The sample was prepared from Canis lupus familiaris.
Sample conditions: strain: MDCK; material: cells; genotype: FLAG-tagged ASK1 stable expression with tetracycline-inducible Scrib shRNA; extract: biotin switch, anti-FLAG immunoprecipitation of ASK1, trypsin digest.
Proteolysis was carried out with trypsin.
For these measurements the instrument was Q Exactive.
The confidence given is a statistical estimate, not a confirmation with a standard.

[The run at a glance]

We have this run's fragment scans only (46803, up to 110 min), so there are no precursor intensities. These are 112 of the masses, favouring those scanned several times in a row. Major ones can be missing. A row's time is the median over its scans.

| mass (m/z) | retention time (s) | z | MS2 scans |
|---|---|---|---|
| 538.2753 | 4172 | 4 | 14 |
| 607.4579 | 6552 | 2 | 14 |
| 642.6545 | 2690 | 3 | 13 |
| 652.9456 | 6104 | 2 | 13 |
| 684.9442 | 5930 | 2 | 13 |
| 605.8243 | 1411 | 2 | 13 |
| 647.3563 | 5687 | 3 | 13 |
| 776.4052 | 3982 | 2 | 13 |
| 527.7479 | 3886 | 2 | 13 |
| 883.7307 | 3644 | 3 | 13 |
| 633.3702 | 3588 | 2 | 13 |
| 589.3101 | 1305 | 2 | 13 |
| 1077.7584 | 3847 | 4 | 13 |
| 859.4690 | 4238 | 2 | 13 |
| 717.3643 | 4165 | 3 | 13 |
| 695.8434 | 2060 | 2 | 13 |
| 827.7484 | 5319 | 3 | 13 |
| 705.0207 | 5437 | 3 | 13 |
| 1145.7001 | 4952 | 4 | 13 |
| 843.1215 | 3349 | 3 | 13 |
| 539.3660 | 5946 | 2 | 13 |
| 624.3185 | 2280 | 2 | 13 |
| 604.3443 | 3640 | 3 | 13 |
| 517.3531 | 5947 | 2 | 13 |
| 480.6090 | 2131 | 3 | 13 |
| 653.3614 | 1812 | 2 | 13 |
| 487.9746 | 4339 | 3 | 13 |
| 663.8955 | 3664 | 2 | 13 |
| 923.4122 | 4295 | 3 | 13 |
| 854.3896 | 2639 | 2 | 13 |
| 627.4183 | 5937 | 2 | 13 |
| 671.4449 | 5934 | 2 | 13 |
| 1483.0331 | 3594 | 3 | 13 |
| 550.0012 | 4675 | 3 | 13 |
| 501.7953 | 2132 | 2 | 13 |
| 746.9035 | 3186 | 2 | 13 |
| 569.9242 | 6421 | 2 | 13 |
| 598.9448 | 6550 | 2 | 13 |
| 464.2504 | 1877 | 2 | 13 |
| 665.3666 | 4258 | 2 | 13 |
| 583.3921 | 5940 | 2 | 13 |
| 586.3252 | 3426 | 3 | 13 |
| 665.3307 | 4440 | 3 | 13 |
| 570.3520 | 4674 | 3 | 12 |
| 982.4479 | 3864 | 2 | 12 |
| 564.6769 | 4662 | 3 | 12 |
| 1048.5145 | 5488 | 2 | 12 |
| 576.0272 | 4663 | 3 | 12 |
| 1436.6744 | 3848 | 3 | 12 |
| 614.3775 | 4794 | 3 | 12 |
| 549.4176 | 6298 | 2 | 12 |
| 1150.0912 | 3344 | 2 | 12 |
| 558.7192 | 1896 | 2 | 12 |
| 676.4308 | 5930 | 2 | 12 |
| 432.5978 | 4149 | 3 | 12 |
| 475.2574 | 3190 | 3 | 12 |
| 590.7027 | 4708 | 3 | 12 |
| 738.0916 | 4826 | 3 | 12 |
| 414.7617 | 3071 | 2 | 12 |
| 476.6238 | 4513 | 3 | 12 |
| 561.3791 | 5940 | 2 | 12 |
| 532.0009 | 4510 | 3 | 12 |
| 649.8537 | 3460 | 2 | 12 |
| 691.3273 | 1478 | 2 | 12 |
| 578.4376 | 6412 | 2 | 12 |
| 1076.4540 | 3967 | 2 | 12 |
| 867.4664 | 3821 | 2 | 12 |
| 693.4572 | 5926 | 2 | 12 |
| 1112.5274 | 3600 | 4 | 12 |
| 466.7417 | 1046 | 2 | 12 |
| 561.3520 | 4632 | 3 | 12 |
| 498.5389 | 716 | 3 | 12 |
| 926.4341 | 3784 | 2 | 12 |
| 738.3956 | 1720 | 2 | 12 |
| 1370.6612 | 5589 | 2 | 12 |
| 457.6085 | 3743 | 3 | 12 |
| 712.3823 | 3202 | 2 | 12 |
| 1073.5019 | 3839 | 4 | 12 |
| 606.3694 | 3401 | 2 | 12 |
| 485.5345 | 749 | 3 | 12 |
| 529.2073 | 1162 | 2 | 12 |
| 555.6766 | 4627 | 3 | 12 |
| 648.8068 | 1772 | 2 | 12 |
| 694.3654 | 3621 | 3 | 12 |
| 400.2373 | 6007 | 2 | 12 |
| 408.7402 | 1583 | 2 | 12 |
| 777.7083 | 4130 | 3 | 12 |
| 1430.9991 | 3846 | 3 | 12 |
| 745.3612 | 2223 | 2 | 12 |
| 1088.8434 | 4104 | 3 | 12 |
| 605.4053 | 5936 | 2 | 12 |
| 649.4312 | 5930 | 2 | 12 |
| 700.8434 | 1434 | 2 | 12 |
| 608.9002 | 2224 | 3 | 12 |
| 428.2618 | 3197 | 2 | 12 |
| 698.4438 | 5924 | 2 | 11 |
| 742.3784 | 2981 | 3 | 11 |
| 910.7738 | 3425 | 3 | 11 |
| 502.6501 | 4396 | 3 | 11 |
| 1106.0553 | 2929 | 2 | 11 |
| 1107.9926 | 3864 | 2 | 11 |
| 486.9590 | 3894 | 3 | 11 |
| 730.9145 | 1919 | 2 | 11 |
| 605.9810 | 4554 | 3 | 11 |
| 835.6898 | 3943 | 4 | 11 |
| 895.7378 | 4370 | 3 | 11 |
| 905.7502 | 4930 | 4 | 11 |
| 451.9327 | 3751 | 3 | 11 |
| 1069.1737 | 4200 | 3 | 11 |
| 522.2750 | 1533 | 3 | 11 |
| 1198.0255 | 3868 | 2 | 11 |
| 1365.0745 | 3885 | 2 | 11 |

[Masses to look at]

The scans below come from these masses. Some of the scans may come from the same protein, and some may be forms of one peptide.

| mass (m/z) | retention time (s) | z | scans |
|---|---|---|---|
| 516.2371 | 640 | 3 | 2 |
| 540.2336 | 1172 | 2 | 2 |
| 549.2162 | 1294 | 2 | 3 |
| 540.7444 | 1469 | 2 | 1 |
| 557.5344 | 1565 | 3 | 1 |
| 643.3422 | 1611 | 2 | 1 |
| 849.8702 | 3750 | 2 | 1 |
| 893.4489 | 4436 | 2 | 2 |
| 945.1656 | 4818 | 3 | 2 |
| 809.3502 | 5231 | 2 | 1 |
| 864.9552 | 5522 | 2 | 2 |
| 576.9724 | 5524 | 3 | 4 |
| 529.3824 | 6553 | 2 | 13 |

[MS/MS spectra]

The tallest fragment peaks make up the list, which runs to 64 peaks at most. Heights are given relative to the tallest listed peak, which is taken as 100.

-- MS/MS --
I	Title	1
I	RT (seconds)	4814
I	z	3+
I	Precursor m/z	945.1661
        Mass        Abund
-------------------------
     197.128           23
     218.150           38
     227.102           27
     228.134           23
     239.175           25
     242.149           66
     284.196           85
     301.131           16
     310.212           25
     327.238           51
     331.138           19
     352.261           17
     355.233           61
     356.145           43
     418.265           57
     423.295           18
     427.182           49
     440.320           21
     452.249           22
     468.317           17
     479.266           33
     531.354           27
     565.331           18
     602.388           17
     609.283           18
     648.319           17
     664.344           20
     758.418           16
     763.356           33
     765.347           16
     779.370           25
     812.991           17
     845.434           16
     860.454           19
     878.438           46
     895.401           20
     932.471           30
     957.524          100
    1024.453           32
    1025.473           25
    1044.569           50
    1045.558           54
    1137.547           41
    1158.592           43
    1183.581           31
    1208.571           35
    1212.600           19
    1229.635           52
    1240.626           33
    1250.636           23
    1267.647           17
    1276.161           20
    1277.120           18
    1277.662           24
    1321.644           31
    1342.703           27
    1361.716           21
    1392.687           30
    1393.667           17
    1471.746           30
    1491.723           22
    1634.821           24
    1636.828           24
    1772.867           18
Sequences that fit:
#1 LGLALNFSVFHYEIANSPEEAISLAK - 99%
Assigned peaks: 218.150 is y2, 227.102 is int PE, 228.134 is int LN, 242.149 is int GLA, 284.196 is b3, 301.131 is int HY, 327.238 is a4, 355.233 is b4, 356.145 is int PEE, 418.265 is y4, 427.182 is int PEEA, 440.320 is a5, 468.317 is b5, 479.266 is y9²⁺, 531.354 is y5, 565.331 is b6-NH3, 602.388 is y6, 957.524 is y9, 1044.569 is y10, 1045.558 is b10-NH3, 1158.592 is y11, 1183.581 is y21²⁺, 1212.600 is y12-NH3, 1229.635 is y12, 1342.703 is y13, 1471.746 is y14, 1634.821 is y15

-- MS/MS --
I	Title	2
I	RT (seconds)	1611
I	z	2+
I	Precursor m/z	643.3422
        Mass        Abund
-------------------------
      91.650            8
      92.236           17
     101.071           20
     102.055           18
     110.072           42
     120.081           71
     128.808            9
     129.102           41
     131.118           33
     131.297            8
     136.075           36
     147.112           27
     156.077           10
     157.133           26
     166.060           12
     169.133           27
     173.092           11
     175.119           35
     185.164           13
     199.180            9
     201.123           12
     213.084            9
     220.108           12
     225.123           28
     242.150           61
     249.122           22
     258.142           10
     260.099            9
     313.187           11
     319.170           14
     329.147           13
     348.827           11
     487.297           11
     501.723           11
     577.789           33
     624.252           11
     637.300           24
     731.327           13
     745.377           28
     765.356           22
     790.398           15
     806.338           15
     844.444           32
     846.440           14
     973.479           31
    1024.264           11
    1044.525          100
Sequences that fit:
#1 IQAEVEEQLAR - 99%
Assigned peaks: 101.071 is imm(Q), 102.055 is imm(E), 175.119 is y1, 225.123 is b2-NH3, 242.150 is b2, 313.187 is b3, 487.297 is y4, 577.789 is y10-H2O²⁺, 745.377 is y6, 844.444 is y7, 973.479 is y8, 1044.525 is y9

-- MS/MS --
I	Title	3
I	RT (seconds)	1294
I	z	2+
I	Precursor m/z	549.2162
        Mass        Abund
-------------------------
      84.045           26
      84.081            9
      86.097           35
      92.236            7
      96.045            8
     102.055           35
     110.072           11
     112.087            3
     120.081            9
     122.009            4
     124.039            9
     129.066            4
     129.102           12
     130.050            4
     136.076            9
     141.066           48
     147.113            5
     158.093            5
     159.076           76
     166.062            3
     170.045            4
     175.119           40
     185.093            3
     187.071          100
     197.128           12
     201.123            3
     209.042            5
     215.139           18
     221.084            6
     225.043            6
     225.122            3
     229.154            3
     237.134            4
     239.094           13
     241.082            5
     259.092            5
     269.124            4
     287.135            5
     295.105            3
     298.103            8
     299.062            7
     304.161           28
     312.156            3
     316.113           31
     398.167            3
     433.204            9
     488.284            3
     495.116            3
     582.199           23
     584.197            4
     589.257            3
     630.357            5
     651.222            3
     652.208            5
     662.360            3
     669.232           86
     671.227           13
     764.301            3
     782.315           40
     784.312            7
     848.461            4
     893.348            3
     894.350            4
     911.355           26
Sequences that fit:
#1 GEELSC[+45.9877]EER - 90%
Assigned peaks: 84.045 is imm(E-H2O), 86.097 is imm(L/I), 102.055 is imm(E), 112.087 is imm(R-NH3), 158.093 is y1-NH3, 159.076 is a2, 175.119 is y1, 187.071 is b2, 201.123 is int LS, 241.082 is int EE-H2O, 259.092 is int EE, 287.135 is y2-NH3, 298.103 is b3-H2O, 304.161 is y2, 316.113 is b3, 433.204 is y3, 495.116 is int SC[+45.9877]EE, 582.199 is y4, 651.222 is y5-H2O, 652.208 is y5-NH3, 669.232 is y5, 764.301 is y6-H2O, 782.315 is y6, 893.348 is y7-H2O, 911.355 is y7

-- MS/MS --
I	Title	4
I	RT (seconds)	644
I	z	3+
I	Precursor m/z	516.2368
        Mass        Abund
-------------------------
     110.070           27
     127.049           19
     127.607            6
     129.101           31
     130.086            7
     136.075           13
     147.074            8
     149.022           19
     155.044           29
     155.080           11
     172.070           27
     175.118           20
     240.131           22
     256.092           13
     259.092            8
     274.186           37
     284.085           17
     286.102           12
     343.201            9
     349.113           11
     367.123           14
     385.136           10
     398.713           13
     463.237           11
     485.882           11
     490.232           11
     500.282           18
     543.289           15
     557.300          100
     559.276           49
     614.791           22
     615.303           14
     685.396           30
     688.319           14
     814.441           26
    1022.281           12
Sequences that fit:
#1 GNEESSEEKGPEVR - 99%
Assigned peaks: 155.044 is b2-NH3, 155.080 is int GP, 172.070 is b2, 175.118 is y1, 259.092 is int EE, 274.186 is y2, 284.085 is b3-NH3, 343.201 is y6²⁺, 398.713 is y7-H2O²⁺, 463.237 is y8-H2O²⁺, 500.282 is y4, 557.300 is y5, 559.276 is y10²⁺, 614.791 is y11-H2O²⁺, 685.396 is y6, 688.319 is y12²⁺, 814.441 is y7

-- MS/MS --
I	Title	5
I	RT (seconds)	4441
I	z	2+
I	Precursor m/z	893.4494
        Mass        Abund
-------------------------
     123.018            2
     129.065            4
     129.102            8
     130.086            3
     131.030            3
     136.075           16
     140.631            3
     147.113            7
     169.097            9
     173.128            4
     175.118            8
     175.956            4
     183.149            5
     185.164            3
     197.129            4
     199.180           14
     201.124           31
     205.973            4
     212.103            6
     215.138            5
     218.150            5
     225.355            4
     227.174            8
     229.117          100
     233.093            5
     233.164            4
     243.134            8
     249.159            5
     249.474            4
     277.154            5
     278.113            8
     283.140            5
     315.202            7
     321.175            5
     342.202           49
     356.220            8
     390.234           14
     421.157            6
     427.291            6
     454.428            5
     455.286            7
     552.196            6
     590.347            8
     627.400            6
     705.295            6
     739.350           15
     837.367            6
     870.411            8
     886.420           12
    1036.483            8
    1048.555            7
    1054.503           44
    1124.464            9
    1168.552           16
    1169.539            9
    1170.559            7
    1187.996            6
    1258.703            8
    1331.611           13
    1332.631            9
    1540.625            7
Sequences that fit:
#1 VELLYNPAFC[+45.9877]SLATAK - 90%
Assigned peaks: 129.102 is y1-H2O, 130.086 is y1-NH3, 136.075 is imm(Y), 147.113 is y1, 169.097 is int PA, 199.180 is int LL-CO, 201.124 is a2, 212.103 is int NP, 215.138 is int EL-CO, 218.150 is y2, 227.174 is int LL, 229.117 is b2, 243.134 is int EL, 249.159 is int LY-CO, 277.154 is int LY, 278.113 is int YN, 283.140 is int NPA, 342.202 is b3, 356.220 is int ELL, 390.234 is y4, 421.157 is int C[+45.9877]SLA, 427.291 is a4, 455.286 is b4, 552.196 is int PAFC[+45.9877]S, 590.347 is y6, 739.350 is y7, 886.420 is y8, 1036.483 is y10-H2O, 1054.503 is y10, 1168.552 is y11, 1331.611 is y12

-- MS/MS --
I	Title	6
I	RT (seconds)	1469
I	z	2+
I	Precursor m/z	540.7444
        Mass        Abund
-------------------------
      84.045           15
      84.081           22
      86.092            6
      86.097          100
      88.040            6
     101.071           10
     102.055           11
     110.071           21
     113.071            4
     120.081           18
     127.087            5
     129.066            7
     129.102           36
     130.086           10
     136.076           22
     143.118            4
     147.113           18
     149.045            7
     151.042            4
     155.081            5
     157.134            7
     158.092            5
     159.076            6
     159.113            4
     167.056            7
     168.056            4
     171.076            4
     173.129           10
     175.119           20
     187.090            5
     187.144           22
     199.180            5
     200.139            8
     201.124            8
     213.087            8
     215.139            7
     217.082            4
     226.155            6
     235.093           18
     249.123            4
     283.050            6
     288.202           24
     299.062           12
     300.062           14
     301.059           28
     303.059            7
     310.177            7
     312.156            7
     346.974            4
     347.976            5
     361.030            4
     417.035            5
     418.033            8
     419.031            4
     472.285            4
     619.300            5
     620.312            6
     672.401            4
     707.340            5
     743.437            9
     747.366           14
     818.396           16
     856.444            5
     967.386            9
Sequences that fit:
#1 LC[+45.9877]AGASEDIR - 90%
Assigned peaks: 84.045 is imm(E-H2O), 86.097 is imm(L/I), 88.040 is imm(D), 102.055 is imm(E), 158.092 is y1-NH3, 175.119 is y1, 235.093 is a2, 288.202 is y2, 619.300 is y5, 747.366 is y7, 818.396 is y8, 967.386 is y9

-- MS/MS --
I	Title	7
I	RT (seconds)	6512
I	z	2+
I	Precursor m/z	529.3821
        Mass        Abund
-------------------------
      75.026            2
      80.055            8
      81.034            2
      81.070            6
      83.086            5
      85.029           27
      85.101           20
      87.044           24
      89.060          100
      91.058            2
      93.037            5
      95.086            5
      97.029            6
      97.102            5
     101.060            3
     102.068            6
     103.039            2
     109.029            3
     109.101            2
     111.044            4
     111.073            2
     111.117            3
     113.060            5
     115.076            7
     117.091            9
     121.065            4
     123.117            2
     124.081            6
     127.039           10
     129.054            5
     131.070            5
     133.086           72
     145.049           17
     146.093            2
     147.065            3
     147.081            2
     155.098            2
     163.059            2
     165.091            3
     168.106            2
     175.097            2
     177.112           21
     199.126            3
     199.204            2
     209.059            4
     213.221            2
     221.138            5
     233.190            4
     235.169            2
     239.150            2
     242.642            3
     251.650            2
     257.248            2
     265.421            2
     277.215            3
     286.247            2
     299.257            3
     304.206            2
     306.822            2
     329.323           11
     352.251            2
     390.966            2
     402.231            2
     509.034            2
Sequences that fit: no reliable match

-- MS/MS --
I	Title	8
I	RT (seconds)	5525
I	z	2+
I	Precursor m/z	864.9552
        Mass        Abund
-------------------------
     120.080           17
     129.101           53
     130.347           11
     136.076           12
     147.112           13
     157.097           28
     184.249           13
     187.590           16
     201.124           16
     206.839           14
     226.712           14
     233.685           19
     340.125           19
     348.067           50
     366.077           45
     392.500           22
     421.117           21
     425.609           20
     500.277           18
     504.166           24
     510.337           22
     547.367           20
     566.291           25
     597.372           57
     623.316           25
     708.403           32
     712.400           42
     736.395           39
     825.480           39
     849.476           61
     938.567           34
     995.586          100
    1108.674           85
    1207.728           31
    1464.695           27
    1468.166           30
Sequences that fit:
#1 GVC[+45.9877]DTVLGLLDSHLIK - 90%
Assigned peaks: 129.101 is a2, 147.112 is y1, 157.097 is b2, 201.124 is int TV, 340.125 is int DSH, 348.067 is int C[+45.9877]DT-H2O, 366.077 is int C[+45.9877]DT, 421.117 is b4, 504.166 is b5-H2O, 510.337 is y4, 597.372 is y5, 712.400 is y6, 825.480 is y7, 938.567 is y8, 995.586 is y9, 1108.674 is y10, 1207.728 is y11

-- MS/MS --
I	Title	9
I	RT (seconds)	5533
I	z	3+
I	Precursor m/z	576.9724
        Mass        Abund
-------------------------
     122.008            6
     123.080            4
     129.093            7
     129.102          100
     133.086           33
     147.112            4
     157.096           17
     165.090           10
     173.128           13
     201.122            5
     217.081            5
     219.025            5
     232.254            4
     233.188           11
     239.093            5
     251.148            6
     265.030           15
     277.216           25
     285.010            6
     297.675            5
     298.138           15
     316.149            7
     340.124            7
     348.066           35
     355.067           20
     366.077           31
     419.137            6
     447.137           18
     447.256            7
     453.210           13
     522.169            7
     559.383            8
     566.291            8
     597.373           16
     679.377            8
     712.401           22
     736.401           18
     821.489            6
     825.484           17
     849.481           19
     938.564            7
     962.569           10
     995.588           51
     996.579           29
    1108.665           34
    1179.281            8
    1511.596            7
The same neutral mass as scan 8, in a different charge state and at about the same time. Recurring here: that scan's b2, y1, y5, y6, y7, y8, y9 and y10.
Sequences that fit:
#1 GVC[+45.9877]DTVLGLLDSHLIK - 90%
Assigned peaks: 129.102 is a2, 147.112 is y1, 157.096 is b2, 298.138 is int DTV-H2O, 316.149 is int DTV, 340.124 is int DSH, 348.066 is int C[+45.9877]DT-H2O, 366.077 is int C[+45.9877]DT, 453.210 is int LDSH, 522.169 is b5, 597.373 is y5, 712.401 is y6, 825.484 is y7, 938.564 is y8, 995.588 is y9, 1108.665 is y10

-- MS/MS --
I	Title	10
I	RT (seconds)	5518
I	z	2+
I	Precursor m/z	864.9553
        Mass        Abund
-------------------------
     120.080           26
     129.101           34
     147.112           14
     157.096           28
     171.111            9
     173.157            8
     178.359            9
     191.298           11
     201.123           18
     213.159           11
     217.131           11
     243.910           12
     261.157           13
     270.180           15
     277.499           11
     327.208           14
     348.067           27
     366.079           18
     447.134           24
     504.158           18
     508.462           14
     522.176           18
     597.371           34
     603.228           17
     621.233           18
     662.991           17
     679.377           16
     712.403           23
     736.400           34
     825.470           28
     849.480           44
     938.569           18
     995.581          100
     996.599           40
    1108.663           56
Same precursor as scan 8 and at about the same time. Recurring here: that scan's b2, y1, y5, y6, y7, y8, y9 and y10.
Sequences that fit:
#1 GVC[+45.9877]DTVLGLLDSHLIK - 90%
Assigned peaks: 129.101 is a2, 147.112 is y1, 157.096 is b2, 171.111 is int LG, 201.123 is int TV, 213.159 is int VL, 270.180 is int VLG, 504.158 is b5-H2O, 522.176 is b5, 597.371 is y5, 603.228 is b6-H2O, 621.233 is b6, 712.403 is y6, 825.470 is y7, 938.569 is y8, 995.581 is y9, 1108.663 is y10

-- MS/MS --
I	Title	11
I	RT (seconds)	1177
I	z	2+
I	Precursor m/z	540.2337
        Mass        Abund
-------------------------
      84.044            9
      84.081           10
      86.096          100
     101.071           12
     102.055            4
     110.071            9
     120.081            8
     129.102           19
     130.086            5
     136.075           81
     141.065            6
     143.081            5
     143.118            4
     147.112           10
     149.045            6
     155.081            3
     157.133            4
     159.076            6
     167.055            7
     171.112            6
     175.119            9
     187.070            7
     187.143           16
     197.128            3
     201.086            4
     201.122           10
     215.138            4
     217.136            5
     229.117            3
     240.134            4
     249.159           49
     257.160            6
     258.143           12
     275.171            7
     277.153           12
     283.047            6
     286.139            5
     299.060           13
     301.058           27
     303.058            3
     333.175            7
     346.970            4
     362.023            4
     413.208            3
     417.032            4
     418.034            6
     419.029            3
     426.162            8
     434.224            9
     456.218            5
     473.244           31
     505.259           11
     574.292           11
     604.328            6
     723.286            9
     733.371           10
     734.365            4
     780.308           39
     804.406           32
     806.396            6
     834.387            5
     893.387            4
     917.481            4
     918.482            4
Sequences that fit:
#1 ADIGC[+45.9877]TPGSGR - 90%
Assigned peaks: 86.096 is imm(L/I), 159.076 is a2, 175.119 is y1, 187.070 is b2, 286.139 is int DIG, 456.218 is y5-NH3, 473.244 is y5, 574.292 is y6, 723.286 is y7, 780.308 is y8, 893.387 is y9
Likely also present: YLAEVATGEK, charge 2, m/z 540.78; its peaks: 147.112 is y1, 277.153 is b2, 333.175 is y3, 434.224 is y4, 505.259 is y5, 604.328 is y6, 733.371 is y7, 804.406 is y8

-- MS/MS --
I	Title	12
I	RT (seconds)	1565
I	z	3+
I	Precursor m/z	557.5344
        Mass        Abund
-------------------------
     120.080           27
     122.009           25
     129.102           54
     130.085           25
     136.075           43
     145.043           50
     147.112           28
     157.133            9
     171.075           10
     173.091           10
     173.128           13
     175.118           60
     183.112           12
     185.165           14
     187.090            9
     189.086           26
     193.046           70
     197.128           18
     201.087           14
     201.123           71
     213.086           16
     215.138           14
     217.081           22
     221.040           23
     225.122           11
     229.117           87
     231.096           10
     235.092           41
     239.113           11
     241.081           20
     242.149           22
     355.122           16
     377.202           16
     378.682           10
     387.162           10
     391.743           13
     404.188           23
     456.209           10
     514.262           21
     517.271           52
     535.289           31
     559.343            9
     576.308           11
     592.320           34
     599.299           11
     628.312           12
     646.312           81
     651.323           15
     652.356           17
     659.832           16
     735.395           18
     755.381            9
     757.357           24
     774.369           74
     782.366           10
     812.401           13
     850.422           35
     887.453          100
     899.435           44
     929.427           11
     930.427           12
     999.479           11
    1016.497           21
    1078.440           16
Sequences that fit:
#1 C[+45.9877]AEENC[+45.9877]FMHHTEK - 90%
Assigned peaks: 120.080 is imm(F), 122.009 is a1, 129.102 is y1-H2O, 130.085 is y1-NH3, 147.112 is y1, 193.046 is a2, 221.040 is b2, 377.202 is y3, 456.209 is y7-H2O²⁺, 514.262 is y4, 651.323 is y5, 782.366 is y6, 929.427 is y7, 930.427 is y7+i, 1078.440 is y8
Likely also present: VELQELNDR, charge 2, m/z 558.29; its peaks: 175.118 is y1, 229.117 is b2, 404.188 is y3, 517.271 is y4, 599.299 is b5, 646.312 is y5, 774.369 is y6, 887.453 is y7, 1016.497 is y8

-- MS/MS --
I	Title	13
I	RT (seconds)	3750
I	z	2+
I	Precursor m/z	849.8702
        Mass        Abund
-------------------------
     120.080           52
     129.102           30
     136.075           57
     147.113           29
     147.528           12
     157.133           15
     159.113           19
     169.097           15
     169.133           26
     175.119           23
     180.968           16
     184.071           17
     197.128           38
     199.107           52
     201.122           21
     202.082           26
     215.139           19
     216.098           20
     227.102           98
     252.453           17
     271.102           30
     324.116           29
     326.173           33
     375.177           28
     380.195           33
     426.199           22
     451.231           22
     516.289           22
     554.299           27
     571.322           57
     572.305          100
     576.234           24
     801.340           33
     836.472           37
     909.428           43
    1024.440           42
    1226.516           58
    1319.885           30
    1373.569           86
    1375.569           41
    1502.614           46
Sequences that fit:
#1 VPEFSDDLTELEC[+45.9877]R - 90%
Assigned peaks: 120.080 is imm(F), 169.133 is a2, 175.119 is y1, 197.128 is b2, 324.116 is y2, 326.173 is b3, 576.234 is int PEFSD, 909.428 is y7, 1024.440 is y8, 1226.516 is y10, 1373.569 is y11, 1502.614 is y12

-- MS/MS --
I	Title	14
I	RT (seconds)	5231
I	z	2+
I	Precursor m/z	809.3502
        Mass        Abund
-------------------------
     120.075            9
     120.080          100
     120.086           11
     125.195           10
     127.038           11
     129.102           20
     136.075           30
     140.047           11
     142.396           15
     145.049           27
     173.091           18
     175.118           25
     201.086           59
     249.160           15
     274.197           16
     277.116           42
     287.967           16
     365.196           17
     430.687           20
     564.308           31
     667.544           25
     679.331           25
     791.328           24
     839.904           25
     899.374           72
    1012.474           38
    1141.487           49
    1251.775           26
Sequences that fit:
#1 AEFEELC[+45.9877]ADLFER - 90%
Assigned peaks: 120.080 is imm(F), 173.091 is a2, 175.118 is y1, 201.086 is b2, 277.116 is int EF, 564.308 is y4, 679.331 is y5, 899.374 is y7, 1012.474 is y8, 1141.487 is y9

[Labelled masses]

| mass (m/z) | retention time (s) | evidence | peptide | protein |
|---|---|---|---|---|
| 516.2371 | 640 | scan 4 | GNEESSEEKGPEVR | SFN |
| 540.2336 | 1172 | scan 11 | ADIGC[+45.9877]TPGSGR | C3 of Bos taurus, a contaminant |
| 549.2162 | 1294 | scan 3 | GEELSC[+45.9877]EER | SFN |
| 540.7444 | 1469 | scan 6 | LC[+45.9877]AGASEDIR | MYO6 |
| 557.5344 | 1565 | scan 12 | C[+45.9877]AEENC[+45.9877]FMHHTEK | C3 of Bos taurus, a contaminant |
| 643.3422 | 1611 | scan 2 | IQAEVEEQLAR | MYO6 |
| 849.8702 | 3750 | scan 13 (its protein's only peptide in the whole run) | VPEFSDDLTELEC[+45.9877]R | Prostaglandin F2 receptor negative regulator (A0A8C0SDY0) (rests on one peptide) |
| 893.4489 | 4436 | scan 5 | VELLYNPAFC[+45.9877]SLATAK | C3 of Bos taurus, a contaminant |
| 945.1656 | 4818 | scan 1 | LGLALNFSVFHYEIANSPEEAISLAK | SFN |
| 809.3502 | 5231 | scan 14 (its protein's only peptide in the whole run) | AEFEELC[+45.9877]ADLFER | Hypoxia up-regulated protein 1 (A0A8C0MFL4) (rests on one peptide) |
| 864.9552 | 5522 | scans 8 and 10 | GVC[+45.9877]DTVLGLLDSHLIK | SFN |
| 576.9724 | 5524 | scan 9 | GVC[+45.9877]DTVLGLLDSHLIK | SFN |
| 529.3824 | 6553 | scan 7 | not assigned | - |

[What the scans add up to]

- Scans 1, 3, 4, 8, 9 and 10: 4 peptides of Stratifin (SFN, A0A8C0N3J1). These scans cover residues 33-41, 69-82, 94-109 and 170-195 of its 248 residues.
- Scans 2 and 6: 2 peptides of Unconventional myosin-VI (MYO6, A0A8C0MV85). These scans cover residues 251-260 and 981-991 of its 1285 residues.
- Scans 5, 11 and 12: 3 peptides of Complement C3 (C3, Q2UVX4, Bos taurus), a common contaminant. These scans cover residues 621-631, 863-878 and 1511-1523 of its 1661 residues.